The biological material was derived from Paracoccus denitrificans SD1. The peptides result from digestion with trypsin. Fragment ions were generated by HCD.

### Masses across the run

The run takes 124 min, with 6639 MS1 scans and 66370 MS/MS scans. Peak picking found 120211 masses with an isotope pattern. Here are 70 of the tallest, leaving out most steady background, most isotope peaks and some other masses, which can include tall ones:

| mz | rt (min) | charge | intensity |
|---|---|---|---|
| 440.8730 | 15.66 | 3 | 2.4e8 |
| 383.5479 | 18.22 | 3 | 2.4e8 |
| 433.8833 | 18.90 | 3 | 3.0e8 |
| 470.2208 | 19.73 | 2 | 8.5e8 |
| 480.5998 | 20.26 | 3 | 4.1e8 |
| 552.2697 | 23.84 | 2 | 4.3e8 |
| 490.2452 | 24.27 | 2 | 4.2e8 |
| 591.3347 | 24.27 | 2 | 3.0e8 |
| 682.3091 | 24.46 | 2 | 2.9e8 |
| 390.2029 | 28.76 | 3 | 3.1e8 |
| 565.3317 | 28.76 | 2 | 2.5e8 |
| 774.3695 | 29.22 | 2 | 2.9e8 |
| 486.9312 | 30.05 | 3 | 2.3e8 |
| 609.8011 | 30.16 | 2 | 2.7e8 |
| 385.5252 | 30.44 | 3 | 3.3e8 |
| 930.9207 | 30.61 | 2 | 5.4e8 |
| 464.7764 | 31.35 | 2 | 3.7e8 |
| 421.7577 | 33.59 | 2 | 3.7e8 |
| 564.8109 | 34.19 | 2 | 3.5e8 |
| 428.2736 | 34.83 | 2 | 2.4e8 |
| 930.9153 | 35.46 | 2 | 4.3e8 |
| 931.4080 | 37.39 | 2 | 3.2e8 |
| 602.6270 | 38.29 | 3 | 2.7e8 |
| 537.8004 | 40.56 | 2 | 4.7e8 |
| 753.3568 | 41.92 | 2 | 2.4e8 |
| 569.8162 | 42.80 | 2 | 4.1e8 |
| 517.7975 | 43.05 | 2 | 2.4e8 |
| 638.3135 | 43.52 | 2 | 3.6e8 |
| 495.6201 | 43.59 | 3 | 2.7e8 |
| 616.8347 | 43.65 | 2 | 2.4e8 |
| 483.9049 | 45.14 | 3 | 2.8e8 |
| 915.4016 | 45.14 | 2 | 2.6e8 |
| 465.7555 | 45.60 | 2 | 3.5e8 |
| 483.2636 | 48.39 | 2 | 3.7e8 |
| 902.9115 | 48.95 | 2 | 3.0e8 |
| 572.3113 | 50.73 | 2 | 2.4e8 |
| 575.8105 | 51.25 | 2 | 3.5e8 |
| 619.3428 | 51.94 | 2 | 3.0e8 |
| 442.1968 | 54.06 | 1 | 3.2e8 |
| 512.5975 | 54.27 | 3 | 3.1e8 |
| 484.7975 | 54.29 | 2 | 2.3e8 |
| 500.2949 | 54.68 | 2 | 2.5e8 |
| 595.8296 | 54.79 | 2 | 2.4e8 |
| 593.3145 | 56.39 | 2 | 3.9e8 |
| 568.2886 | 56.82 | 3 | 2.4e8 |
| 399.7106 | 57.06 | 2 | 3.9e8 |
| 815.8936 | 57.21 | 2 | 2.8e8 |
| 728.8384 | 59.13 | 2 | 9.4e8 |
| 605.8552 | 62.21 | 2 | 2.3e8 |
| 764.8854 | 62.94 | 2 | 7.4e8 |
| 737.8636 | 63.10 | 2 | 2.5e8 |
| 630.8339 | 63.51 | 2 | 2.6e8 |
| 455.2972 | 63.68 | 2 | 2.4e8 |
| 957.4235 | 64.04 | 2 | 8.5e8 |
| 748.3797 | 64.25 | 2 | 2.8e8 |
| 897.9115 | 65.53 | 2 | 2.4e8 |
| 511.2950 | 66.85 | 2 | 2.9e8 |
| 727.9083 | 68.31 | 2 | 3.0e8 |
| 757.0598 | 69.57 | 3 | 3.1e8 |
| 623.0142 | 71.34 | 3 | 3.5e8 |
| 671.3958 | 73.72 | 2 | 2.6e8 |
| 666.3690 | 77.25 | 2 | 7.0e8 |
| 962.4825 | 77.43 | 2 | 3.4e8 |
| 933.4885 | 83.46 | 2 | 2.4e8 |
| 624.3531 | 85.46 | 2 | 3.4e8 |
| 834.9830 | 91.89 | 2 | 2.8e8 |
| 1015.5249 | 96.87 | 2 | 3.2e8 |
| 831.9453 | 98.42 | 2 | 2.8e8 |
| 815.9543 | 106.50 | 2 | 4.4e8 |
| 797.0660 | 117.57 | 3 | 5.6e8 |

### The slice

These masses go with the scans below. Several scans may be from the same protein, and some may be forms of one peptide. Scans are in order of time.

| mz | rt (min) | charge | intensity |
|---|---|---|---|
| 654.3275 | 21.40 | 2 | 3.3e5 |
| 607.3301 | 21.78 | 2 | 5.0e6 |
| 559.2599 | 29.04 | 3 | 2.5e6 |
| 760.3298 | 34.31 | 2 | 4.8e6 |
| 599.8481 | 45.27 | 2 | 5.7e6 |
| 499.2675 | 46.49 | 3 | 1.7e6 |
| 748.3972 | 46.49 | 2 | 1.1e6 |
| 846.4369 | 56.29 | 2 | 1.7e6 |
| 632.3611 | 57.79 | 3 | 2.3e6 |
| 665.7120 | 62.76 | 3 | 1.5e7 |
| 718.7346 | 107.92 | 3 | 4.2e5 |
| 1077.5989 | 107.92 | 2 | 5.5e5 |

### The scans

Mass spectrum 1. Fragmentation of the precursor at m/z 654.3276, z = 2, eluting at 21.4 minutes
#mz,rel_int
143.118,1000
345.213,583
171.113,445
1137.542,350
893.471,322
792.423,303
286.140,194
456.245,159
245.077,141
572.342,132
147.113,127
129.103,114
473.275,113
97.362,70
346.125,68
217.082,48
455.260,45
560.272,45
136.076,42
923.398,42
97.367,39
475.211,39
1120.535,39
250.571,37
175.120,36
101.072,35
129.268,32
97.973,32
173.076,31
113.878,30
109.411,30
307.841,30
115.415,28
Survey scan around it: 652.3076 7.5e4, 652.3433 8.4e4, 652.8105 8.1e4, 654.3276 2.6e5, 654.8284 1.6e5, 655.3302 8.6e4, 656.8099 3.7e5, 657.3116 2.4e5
Fragment assignments: {"a2": 143.118, "y3": 345.213, "b2": 171.113, "y10": 1137.542, "y8": 893.471, "y7": 792.423, "b3": 286.140, "y4-NH3": 456.245, "int DE": 245.077, "y5": 572.342, "y1": 147.113, "y1-H2O": 129.103, "y4": 473.275, "int DET": 346.125, "int DE-CO": 217.082, "y4-H2O": 455.260, "y10-H2O++": 560.272, "imm. Y": 136.076, "imm. Q": 101.072}
Best hit: AVDETGYVQPTK
Confidence: very high
Close rivals: n/a
From: Sulfur dehydrogenase subunit SoxC (Pden_4155, A1B9M5)

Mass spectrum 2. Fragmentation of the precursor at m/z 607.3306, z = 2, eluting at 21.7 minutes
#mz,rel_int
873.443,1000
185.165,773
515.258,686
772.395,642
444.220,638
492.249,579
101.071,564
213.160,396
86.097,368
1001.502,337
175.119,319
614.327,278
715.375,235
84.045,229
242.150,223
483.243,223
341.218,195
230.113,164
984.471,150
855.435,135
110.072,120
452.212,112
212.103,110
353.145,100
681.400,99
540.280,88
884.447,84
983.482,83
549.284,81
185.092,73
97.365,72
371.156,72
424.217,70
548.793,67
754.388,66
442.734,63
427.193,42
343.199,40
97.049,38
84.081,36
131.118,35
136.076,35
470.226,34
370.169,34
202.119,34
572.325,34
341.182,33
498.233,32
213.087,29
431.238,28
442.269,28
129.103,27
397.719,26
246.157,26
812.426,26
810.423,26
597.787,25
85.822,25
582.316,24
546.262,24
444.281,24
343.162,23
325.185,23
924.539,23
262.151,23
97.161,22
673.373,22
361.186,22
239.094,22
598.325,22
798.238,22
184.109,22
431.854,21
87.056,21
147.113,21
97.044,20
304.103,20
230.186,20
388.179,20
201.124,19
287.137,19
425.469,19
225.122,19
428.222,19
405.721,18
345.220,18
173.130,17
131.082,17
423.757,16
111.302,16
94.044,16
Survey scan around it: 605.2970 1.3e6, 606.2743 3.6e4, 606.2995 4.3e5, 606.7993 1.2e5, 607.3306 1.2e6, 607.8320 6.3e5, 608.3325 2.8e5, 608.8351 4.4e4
Fragment assignments: {"y9": 873.443, "a2": 185.165, "y5": 515.258, "y8": 772.395, "y4": 444.220, "y10-H2O++": 492.249, "imm. Q": 101.071, "b2": 213.160, "imm. L/I": 86.097, "y10": 1001.502, "y1": 175.119, "y6": 614.327, "y7": 715.375, "imm. Q-NH3": 84.045, "int LQ": 242.150, "b3": 341.218, "int QT": 230.113, "y10-NH3": 984.471, "y9-H2O": 855.435, "int QT-H2O": 212.103, "b7-H2O": 681.400, "y10-H2O": 983.482, "y11-NH3++": 549.284, "y11-H2O++": 548.793, "y8-H2O": 754.388, "y4-NH3": 427.193, "int LQT": 343.199, "int QT-CO": 202.119, "y5-NH3": 498.233, "b4": 442.269, "int VAPG": 325.185, "parent-H2O++": 598.325, "int TV": 201.124, "int QTG": 287.137, "y9-H2O++": 428.222, "int TV-CO": 173.130}
Best hit: VLQTGTVAPGDR
Confidence: very high
Close rivals: n/a
From: MOSC domain containing protein (Pden_1436, A1B1Z3)

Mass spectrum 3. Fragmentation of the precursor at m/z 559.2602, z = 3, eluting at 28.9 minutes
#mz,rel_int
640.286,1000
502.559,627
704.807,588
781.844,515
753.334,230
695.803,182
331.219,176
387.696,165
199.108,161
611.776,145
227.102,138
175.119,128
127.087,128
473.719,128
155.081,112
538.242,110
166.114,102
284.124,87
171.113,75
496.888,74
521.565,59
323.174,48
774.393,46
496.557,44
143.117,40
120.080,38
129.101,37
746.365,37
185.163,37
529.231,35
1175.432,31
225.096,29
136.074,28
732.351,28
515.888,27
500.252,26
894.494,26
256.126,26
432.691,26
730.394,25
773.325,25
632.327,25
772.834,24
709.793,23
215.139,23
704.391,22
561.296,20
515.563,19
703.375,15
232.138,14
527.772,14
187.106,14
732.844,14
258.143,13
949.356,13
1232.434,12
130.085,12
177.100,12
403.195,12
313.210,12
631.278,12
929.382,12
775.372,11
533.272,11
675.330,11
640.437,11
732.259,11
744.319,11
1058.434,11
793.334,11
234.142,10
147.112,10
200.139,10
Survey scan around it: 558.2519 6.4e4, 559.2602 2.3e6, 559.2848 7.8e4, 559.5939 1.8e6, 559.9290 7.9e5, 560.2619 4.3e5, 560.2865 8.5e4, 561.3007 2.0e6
Fragment assignments: {"y11++": 640.286, "y13+++": 502.559, "y12++": 704.807, "y14++": 781.844, "y13++": 753.334, "y12-H2O++": 695.803, "y2": 331.219, "y6++": 387.696, "int PE-CO": 199.108, "y10++": 611.776, "int PE": 227.102, "y1": 175.119, "int GP-CO": 127.087, "y8++": 473.719, "int GP": 155.081, "y9++": 538.242, "y2++": 166.114, "int GPE": 284.124, "b2": 171.113, "y14+++": 521.565, "y5++": 323.174, "a2": 143.117, "imm. F": 120.080, "y9-H2O++": 529.231, "y14-NH3++": 773.325, "y14-H2O++": 772.834, "y2-H2O": 313.210, "y11-H2O++": 631.278}
Best hit: LGPEGFEGDEQADRR
Confidence: very high
Close rivals: n/a
From: MOSC domain containing protein (Pden_1436, A1B1Z3)

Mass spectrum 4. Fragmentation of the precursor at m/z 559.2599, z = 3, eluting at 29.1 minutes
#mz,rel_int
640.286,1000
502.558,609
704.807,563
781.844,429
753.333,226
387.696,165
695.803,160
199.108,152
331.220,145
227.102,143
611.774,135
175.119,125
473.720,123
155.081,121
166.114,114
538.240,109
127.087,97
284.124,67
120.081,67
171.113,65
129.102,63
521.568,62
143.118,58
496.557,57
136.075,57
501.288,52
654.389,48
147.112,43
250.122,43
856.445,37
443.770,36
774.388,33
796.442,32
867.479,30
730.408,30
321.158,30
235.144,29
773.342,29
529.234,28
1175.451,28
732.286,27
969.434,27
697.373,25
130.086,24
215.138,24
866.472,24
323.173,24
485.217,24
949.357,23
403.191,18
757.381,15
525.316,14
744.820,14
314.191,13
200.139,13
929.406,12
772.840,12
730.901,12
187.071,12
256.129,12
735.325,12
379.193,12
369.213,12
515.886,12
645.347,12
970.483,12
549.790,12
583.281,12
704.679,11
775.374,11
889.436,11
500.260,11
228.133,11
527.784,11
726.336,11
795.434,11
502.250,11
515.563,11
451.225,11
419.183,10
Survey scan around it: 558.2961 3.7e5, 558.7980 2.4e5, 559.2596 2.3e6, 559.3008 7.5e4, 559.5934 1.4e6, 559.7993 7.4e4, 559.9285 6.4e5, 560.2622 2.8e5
The same precursor as scan 3 and at about the same time. Shared peaks include that scan's y9++, y10++, y11++, y12++, y13++, y13+++, y14++ and y14+++.
Fragment assignments: {"y11++": 640.286, "y13+++": 502.558, "y12++": 704.807, "y14++": 781.844, "y13++": 753.333, "y6++": 387.696, "y12-H2O++": 695.803, "int PE-CO": 199.108, "y2": 331.220, "int PE": 227.102, "y10++": 611.774, "y1": 175.119, "y8++": 473.720, "int GP": 155.081, "y2++": 166.114, "y9++": 538.240, "int GP-CO": 127.087, "int GPE": 284.124, "imm. F": 120.081, "b2": 171.113, "y14+++": 521.568, "a2": 143.118, "y6": 774.388, "y9-H2O++": 529.234, "y5++": 323.173, "y13-NH3++": 744.820, "y2-NH3": 314.191, "y8-NH3": 929.406, "y14-H2O++": 772.840, "int EG": 187.071, "b4-H2O": 379.193, "y5": 645.347, "b6-H2O": 583.281, "y4-NH3": 500.260}
Best hit: LGPEGFEGDEQADRR
Confidence: very high
Close rivals: n/a
From: MOSC domain containing protein (Pden_1436, A1B1Z3)

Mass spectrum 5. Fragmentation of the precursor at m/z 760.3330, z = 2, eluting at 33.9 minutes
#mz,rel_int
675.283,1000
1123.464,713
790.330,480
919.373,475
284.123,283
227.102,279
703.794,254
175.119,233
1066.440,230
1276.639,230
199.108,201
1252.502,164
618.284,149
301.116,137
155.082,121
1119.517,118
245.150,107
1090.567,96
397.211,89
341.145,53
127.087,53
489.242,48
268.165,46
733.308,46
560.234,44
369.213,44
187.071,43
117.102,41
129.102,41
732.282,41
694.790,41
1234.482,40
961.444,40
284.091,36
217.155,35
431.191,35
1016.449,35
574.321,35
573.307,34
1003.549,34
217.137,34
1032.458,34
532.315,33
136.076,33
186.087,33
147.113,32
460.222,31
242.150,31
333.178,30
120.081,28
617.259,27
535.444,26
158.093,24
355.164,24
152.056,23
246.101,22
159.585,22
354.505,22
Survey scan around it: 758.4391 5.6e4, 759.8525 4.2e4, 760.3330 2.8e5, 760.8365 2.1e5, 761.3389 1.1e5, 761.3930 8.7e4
Against scan 4, the neutral mass is about 156.11 Da lighter. Shared peaks include that scan's y1. Moved by the same mass, divided by the ion's charge: that scan's y5 to 489.242 (y4 here), y6 to 618.284 (y5 here), y13++ to 675.283 (y12++ here), y14++ to 703.794 (y13++ here).
Fragment assignments: {"y12++": 675.283, "y10": 1123.464, "y7": 790.330, "y8": 919.373, "int GPE": 284.123, "int PE": 227.102, "y13++": 703.794, "y1": 175.119, "y9": 1066.440, "int PE-CO": 199.108, "y11": 1252.502, "y5": 618.284, "int GP": 155.082, "b4": 397.211, "int GPEG": 341.145, "int GP-CO": 127.087, "y4": 489.242, "b3": 268.165, "y6": 733.308, "int PEGFE": 560.234, "a4": 369.213, "int EG": 187.071, "y13-H2O++": 694.790, "int PEGF": 431.191, "imm. F": 120.081, "int PEGFEG": 617.259, "y1-NH3": 158.093}
Best hit: LGPEGFEGDEQADR
Confidence: very high
Close rivals: n/a
From: MOSC domain containing protein (Pden_1436, A1B1Z3)

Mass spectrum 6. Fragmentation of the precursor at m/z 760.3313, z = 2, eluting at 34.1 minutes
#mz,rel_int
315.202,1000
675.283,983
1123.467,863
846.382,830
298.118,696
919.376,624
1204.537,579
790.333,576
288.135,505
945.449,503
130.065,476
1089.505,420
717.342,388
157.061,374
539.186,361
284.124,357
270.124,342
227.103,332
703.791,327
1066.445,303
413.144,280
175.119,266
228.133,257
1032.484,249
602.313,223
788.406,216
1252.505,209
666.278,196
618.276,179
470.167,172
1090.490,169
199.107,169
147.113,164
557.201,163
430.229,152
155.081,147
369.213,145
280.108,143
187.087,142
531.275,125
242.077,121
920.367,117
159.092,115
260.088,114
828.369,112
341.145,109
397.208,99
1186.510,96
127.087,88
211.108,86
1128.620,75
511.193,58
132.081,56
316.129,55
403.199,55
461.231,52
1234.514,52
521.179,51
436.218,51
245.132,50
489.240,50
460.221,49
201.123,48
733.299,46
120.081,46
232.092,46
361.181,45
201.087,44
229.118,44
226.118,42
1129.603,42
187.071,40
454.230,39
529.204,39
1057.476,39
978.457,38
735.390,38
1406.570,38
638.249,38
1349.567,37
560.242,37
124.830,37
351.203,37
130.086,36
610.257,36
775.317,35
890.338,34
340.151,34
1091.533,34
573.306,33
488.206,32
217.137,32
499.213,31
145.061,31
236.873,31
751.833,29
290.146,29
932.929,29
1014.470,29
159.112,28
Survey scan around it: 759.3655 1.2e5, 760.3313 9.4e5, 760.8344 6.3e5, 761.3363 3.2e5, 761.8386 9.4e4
The same precursor as scan 5 and at about the same time. Shared peaks include scan 5's y5, y7, y8, y9, y10, y11, y12++ and y13++.
Fragment assignments: {"y12++": 675.283, "y10": 1123.467, "y8": 919.376, "y7": 790.333, "int GPE": 284.124, "y13++": 703.791, "y9": 1066.445, "y1": 175.119, "y11": 1252.505, "y12-H2O++": 666.278, "y5": 618.276, "a4": 369.213, "int GPEG": 341.145, "b4": 397.208, "b5-H2O": 436.218, "y4": 489.240, "imm. F": 120.081, "y3": 361.181, "b5": 454.230, "y13": 1406.570, "y12": 1349.567, "y2": 290.146}
Best hit: LGPEGFEGDEQADR
Confidence: high
Close rivals: n/a
From: MOSC domain containing protein (Pden_1436, A1B1Z3)
Probable second peptide in the scan: EWDGSVEDATDPAK (2+), giving y1 147.113, y3 315.202, b2 316.129, y4 430.229, y5 531.275, y6 602.313, y7 717.342, y8 846.382, y9 945.449, y10 1032.484, y11 1089.505, y12 1204.537

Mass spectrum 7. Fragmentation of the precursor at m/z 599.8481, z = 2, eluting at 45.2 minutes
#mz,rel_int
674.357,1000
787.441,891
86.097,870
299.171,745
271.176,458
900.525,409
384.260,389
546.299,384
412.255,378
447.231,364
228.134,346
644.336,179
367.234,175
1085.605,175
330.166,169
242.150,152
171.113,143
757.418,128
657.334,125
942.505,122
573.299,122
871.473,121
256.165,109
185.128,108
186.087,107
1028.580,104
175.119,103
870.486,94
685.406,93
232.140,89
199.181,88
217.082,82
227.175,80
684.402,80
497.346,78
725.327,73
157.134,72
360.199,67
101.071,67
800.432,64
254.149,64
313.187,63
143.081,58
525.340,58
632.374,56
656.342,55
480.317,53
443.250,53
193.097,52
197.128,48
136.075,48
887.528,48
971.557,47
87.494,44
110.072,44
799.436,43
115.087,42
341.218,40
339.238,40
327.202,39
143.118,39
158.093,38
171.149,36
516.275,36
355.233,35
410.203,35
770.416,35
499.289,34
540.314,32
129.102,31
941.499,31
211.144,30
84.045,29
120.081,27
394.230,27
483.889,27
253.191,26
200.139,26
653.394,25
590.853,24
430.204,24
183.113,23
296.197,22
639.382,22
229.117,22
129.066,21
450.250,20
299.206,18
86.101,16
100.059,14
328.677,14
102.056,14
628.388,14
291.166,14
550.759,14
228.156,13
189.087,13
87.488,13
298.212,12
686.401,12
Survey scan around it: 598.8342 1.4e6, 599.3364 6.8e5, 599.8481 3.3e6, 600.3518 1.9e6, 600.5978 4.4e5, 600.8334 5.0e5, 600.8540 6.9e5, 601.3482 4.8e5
Fragment assignments: {"y6": 674.357, "y7": 787.441, "imm. L/I": 86.097, "b4": 299.171, "a4": 271.176, "y8": 900.525, "a5": 384.260, "y5": 546.299, "b5": 412.255, "y4": 447.231, "b3": 228.134, "y11": 1085.605, "int IQ": 242.150, "b2": 171.113, "y6-NH3": 657.334, "int AL": 185.128, "int QG": 186.087, "y10": 1028.580, "y1": 175.119, "y2": 232.140, "int LI-CO": 199.181, "int LI": 227.175, "a6": 497.346, "int AL-CO": 157.134, "y3": 360.199, "imm. Q": 101.071, "b6": 525.340, "y6-H2O": 656.342, "y9": 971.557, "int IQV": 341.218, "a2": 143.118, "y1-NH3": 158.093, "int LIQ": 355.233, "y7-NH3": 770.416, "imm. Q-NH3": 84.045, "a3": 200.139, "b7": 653.394, "y4-NH3": 430.204, "int GA": 129.066, "y6-H2O++": 328.677, "int ALI": 298.212}
Best hit: LGGALIQVSQGR
Confidence: very high
Close rivals: n/a
From: MOSC domain containing protein (Pden_1436, A1B1Z3)

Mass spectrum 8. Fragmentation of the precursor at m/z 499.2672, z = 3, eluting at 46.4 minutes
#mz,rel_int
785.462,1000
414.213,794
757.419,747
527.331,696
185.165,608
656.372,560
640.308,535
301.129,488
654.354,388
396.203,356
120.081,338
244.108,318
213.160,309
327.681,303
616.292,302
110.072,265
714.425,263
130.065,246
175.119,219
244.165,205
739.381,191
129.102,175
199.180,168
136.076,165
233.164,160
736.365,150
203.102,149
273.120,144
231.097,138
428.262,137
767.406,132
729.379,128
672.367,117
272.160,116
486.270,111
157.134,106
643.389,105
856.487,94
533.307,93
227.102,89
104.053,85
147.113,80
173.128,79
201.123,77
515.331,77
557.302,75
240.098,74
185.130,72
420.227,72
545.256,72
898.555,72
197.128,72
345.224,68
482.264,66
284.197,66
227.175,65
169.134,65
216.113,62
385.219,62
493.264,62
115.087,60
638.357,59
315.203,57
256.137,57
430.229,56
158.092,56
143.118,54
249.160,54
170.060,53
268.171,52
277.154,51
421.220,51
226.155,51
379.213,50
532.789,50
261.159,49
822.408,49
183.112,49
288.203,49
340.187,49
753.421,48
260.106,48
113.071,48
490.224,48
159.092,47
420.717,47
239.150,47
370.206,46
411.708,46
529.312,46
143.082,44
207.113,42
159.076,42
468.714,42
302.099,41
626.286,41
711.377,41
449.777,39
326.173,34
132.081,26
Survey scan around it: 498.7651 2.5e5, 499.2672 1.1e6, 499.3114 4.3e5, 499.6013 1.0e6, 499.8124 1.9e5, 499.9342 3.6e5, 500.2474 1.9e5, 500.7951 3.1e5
Fragment assignments: {"b3": 414.213, "y7": 757.419, "y5": 527.331, "y6": 656.372, "b5": 640.308, "b2": 301.129, "b3-H2O": 396.203, "imm. H": 110.072, "b6": 739.381, "imm. Y": 136.076, "y4": 428.262, "y3": 272.160, "int TEVR": 486.270, "y8": 856.487, "int EVR": 385.219, "y9++": 493.264, "y6-H2O": 638.357, "b4++": 256.137, "b7++ isotope": 421.220, "y7++": 379.213, "y10-H2O++": 532.789, "b7-H2O": 822.408, "int IPE": 340.187, "b7++": 420.717, "y7-H2O++": 370.206, "b7-H2O++": 411.708, "a6": 711.377, "int PEV": 326.173}
Best hit: HYIPEVTEVRPVG
Confidence: very high
Close rivals: n/a
From: Nitrogen-fixing NifU domain protein (Pden_0531, A1AZE9)

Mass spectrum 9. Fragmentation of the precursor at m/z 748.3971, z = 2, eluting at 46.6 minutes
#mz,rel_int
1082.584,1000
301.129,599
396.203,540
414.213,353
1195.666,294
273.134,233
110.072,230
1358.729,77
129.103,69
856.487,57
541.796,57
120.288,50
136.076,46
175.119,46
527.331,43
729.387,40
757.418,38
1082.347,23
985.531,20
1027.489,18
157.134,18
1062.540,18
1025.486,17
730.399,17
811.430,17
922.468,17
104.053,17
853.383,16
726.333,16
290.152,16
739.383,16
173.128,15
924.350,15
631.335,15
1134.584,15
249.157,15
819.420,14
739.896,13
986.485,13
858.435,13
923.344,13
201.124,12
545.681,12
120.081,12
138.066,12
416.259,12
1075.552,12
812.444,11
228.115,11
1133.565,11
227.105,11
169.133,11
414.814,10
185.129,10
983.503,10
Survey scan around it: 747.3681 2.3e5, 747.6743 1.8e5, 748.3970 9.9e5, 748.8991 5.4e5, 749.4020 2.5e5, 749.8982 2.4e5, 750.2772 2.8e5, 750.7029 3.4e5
The same neutral mass as scan 8, at another charge and at about the same time. Recurring here: scan 8's b2, b3, b6, y5, y7 and y8.
Fragment assignments: {"y10": 1082.584, "b2": 301.129, "b3-H2O": 396.203, "b3": 414.213, "y11": 1195.666, "a2": 273.134, "imm. H": 110.072, "y12": 1358.729, "y8": 856.487, "y10++": 541.796, "imm. Y": 136.076, "y5": 527.331, "y7": 757.418, "y9": 985.531, "b6": 739.383, "int VT-CO": 173.128, "int VT": 201.124, "int PE": 227.105}
Best hit: HYIPEVTEVRPVG
Confidence: very high
Close rivals: n/a
From: Nitrogen-fixing NifU domain protein (Pden_0531, A1AZE9)

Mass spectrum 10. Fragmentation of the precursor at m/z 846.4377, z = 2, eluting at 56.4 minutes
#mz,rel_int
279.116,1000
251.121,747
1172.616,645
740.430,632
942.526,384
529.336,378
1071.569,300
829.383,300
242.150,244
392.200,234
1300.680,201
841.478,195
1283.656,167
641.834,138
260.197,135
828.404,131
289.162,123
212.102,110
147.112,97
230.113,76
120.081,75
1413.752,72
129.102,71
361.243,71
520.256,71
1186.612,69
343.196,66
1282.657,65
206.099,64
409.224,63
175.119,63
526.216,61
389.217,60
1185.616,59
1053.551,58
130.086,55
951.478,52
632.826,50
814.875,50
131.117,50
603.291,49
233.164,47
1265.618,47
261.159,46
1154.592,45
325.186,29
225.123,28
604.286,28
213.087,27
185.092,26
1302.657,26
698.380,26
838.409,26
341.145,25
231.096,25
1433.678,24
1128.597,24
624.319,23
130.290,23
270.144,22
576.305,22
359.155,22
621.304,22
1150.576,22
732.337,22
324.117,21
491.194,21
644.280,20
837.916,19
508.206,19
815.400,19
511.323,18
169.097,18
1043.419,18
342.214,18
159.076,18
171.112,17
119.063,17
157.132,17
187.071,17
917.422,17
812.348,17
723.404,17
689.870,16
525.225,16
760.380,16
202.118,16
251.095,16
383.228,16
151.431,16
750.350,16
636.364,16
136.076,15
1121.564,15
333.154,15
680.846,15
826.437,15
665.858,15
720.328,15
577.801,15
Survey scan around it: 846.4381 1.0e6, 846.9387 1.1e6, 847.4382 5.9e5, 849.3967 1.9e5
Fragment assignments: {"b2": 279.116, "a2": 251.121, "y11": 1172.616, "y7": 740.430, "y9": 942.526, "y5": 529.336, "y10": 1071.569, "int IQ": 242.150, "b3": 392.200, "y12": 1300.680, "y8": 841.478, "y12-NH3": 1283.656, "y12-H2O++": 641.834, "y2": 260.197, "int PN": 212.102, "y1": 147.112, "int QT": 230.113, "imm. F": 120.081, "y13": 1413.752, "y1-H2O": 129.102, "y3": 361.243, "b4": 520.256, "int IQT": 343.196, "y12-H2O": 1282.657, "int FIQ": 389.217, "y10-H2O": 1053.551, "y1-NH3": 130.086, "b5-H2O": 603.291, "int FI-CO": 233.164, "int FI": 261.159, "int IQT-H2O": 325.186, "b5-NH3": 604.286, "int TE-H2O": 213.087, "y13-H2O++": 698.380, "int QTE-H2O": 341.145, "int TE": 231.096, "int PAT": 270.144, "int QTE": 359.155, "b5": 621.304, "b6-H2O": 732.337, "parent-NH3++": 837.916, "y5-H2O": 511.323, "int PA": 169.097, "y7-NH3": 723.404, "int QT-CO": 202.118, "int PATL": 383.228, "b6": 750.350, "y11-H2O++": 577.801}
Best hit: MFIQTETTPNPATLK
Confidence: very high
Close rivals: n/a
From: Nitrogen-fixing NifU domain protein (Pden_0531, A1AZE9)

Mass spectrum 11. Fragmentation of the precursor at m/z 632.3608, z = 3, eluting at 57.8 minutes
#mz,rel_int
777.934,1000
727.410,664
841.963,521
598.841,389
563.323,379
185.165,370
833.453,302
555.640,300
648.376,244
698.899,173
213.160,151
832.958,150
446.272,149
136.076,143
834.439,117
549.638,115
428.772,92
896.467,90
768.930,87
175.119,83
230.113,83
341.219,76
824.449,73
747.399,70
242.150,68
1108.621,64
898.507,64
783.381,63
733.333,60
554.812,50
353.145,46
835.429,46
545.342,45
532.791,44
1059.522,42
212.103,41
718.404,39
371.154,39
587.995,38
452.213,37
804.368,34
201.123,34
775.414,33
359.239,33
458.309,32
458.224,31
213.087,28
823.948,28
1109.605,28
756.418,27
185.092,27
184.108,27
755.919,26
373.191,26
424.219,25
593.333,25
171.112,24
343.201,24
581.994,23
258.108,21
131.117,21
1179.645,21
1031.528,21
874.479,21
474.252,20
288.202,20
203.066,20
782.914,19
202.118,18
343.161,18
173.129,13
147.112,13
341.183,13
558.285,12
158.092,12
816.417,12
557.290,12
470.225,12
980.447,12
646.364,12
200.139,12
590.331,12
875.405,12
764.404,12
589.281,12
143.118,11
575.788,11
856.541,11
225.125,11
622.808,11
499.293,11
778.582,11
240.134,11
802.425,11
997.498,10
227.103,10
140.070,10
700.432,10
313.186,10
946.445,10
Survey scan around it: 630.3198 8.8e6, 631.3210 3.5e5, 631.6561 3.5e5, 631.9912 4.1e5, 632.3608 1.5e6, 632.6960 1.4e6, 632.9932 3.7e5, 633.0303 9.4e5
Relative to scan 2, this peptide measures about 681.41 Da heavier. Shared peaks include scan 2's b2, b3 and y1.
Fragment assignments: {"y15++": 777.934, "y14++": 727.410, "y16++": 841.963, "y11++": 598.841, "y10++": 563.323, "a2": 185.165, "y16-NH3++": 833.453, "y12++": 648.376, "y13++": 698.899, "b2": 213.160, "y16-H2O++": 832.958, "y7++": 428.772, "y15-H2O++": 768.930, "y1": 175.119, "int QT": 230.113, "b3": 341.219, "int LQ": 242.150, "y10-NH3": 1108.621, "y17++": 898.507, "y10-NH3++": 554.812, "int QT-H2O": 212.103, "y14-H2O++": 718.404, "int TV": 201.123, "y4": 458.309, "int VA": 171.112, "int LQT": 343.201, "y11-NH3": 1179.645, "int QT-CO": 202.118, "int TV-CO": 173.129, "y1-NH3": 158.092, "y11-NH3++": 590.331, "int VA-CO": 143.118, "y7": 856.541, "b5": 499.293, "y6": 700.432}
Best hit: VLQTGTVAPGDRLELIGR
Confidence: very high
Close rivals: n/a
From: MOSC domain containing protein (Pden_1436, A1B1Z3)

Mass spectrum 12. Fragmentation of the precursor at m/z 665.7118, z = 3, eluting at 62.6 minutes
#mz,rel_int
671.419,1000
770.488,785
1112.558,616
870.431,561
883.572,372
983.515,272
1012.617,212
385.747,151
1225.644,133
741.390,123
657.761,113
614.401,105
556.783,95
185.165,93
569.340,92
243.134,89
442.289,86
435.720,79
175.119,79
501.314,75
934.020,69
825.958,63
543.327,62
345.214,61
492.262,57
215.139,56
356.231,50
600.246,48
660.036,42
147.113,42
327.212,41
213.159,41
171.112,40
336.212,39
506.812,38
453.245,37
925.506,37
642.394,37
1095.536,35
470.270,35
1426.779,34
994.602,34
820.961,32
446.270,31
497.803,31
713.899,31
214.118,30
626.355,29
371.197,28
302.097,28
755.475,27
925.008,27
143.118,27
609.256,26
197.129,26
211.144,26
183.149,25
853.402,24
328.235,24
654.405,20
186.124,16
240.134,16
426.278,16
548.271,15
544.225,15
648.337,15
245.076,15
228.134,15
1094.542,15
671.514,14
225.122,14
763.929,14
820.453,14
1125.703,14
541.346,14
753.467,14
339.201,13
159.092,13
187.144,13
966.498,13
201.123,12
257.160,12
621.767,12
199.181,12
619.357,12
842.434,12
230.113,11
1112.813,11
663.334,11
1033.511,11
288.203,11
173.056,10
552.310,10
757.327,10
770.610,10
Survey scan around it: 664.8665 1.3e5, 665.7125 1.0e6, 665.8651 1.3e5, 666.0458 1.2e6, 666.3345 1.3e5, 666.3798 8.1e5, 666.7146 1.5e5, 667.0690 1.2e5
Fragment assignments: -
Best hit: no peptide assigned

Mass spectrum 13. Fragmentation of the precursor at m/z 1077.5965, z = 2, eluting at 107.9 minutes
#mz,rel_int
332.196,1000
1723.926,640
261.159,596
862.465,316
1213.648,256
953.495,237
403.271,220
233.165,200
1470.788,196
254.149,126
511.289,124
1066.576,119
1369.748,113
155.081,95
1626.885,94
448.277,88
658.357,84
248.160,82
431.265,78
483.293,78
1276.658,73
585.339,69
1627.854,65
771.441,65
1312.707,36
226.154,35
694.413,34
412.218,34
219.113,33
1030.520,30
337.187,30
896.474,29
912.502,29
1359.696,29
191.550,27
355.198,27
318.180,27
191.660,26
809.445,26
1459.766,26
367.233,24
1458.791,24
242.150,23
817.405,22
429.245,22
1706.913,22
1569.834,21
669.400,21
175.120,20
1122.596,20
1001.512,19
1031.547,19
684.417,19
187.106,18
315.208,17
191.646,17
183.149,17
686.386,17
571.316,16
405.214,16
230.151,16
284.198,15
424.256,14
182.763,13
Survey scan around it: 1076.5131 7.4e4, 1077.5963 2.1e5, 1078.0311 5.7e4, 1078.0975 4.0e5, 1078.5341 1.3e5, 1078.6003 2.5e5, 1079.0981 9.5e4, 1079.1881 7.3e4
Fragment assignments: {"b3": 332.196, "y17": 1723.926, "b2": 261.159, "y17++": 862.465, "y11": 1213.648, "y9": 953.495, "a4": 403.271, "a2": 233.165, "y14": 1470.788, "int VPG": 254.149, "int PGVTGV": 511.289, "y10": 1066.576, "y13": 1369.748, "int PG": 155.081, "y16": 1626.885, "y4": 448.277, "y2": 248.160, "b4": 431.265, "b6": 585.339, "y12": 1312.707, "y6": 694.413, "int PGVTG": 412.218, "int FA": 219.113, "y8": 896.474, "int PGVT": 355.198, "int FAV": 318.180, "y7": 809.445, "b17": 1706.913, "int TGVF": 405.214, "y2-H2O": 230.151}
Best hit: IFAVPGVTGVFLGSDFVTVTK
Confidence: very high
Close rivals: n/a
From: Nitrogen-fixing NifU domain protein (Pden_0531, A1AZE9)

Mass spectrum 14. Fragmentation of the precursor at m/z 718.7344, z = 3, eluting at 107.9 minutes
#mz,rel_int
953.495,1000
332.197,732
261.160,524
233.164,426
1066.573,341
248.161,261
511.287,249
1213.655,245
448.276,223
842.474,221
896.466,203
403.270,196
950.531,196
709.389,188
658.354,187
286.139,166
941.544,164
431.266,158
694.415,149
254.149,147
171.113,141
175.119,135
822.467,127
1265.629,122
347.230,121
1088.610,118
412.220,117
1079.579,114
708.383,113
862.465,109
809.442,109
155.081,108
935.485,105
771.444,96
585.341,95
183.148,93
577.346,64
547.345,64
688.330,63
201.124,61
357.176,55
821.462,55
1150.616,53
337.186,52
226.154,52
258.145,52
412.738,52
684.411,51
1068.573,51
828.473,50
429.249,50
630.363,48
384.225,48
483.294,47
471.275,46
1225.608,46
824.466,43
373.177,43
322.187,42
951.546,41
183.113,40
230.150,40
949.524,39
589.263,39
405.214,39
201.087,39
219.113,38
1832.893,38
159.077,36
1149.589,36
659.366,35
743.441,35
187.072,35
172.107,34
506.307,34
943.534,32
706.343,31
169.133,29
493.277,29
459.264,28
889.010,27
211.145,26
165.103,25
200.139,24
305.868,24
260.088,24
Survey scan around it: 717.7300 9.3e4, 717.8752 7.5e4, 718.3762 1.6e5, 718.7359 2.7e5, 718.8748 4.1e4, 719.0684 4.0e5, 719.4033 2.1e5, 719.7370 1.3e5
Same neutral mass as scan 13, at another charge and at about the same time. The peaks in common include that scan's y4, y6, y7, y8, y9, y10, y11 and y17++.
Fragment assignments: {"y9": 953.495, "b3": 332.197, "b2": 261.160, "a2": 233.164, "y10": 1066.573, "y2": 248.161, "int PGVTGV": 511.287, "y11": 1213.655, "y4": 448.276, "b9": 842.474, "y8": 896.466, "a4": 403.270, "b10": 941.544, "b4": 431.266, "y6": 694.415, "int VPG": 254.149, "y3": 347.230, "b11": 1088.610, "int PGVTG": 412.220, "y17++": 862.465, "y7": 809.442, "int PG": 155.081, "y9-H2O": 935.485, "b6": 585.341, "y5": 547.345, "int VT": 201.124, "int GVT": 258.145, "b7": 684.411, "b9-H2O": 824.466, "int VT-H2O": 183.113, "y2-H2O": 230.150, "int TGVF": 405.214, "int FA": 219.113, "int TG": 159.077, "int GSD": 260.088}
Best hit: IFAVPGVTGVFLGSDFVTVTK
Confidence: very high
Close rivals: n/a
From: Nitrogen-fixing NifU domain protein (Pden_0531, A1AZE9)
Probable second peptide in the scan: AVDAEQLMAALFR (2+), giving b2 171.113, y1 175.119, b3 286.139, y2 322.187, b4 357.176, y4 506.307, y5 577.346, y6 708.383, y8 949.524

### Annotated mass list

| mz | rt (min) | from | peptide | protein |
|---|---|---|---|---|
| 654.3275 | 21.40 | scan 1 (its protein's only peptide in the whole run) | AVDETGYVQPTK | Sulfur dehydrogenase subunit SoxC (A1B9M5) (rests on one peptide) |
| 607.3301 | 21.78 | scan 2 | VLQTGTVAPGDR | MOSC domain containing protein (A1B1Z3) |
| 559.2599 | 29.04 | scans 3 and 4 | LGPEGFEGDEQADRR | MOSC domain containing protein (A1B1Z3) |
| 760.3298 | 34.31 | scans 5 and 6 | LGPEGFEGDEQADR | MOSC domain containing protein (A1B1Z3) |
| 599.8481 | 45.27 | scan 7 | LGGALIQVSQGR | MOSC domain containing protein (A1B1Z3) |
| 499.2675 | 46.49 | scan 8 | HYIPEVTEVRPVG | Nitrogen-fixing NifU domain protein (A1AZE9) |
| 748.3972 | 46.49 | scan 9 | HYIPEVTEVRPVG | Nitrogen-fixing NifU domain protein (A1AZE9) |
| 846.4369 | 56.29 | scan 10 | MFIQTETTPNPATLK | Nitrogen-fixing NifU domain protein (A1AZE9) |
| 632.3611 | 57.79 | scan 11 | VLQTGTVAPGDRLELIGR | MOSC domain containing protein (A1B1Z3) |
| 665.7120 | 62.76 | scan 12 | unlabelled | - |
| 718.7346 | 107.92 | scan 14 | IFAVPGVTGVFLGSDFVTVTK | Nitrogen-fixing NifU domain protein (A1AZE9) |
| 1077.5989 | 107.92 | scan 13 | IFAVPGVTGVFLGSDFVTVTK | Nitrogen-fixing NifU domain protein (A1AZE9) |

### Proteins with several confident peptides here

- Scans 2, 3, 4, 5, 6, 7 and 11: 5 peptides of MOSC domain containing protein (Pden_1436, A1B1Z3). These scans cover residues 34-48, 106-117 and 148-165 of its 226 residues.
- Scans 8, 9, 10, 13 and 14: 3 peptides of Nitrogen-fixing NifU domain protein (Pden_0531, A1AZE9). These scans cover residues 1-15, 45-65 and 172-184 of its 184 residues.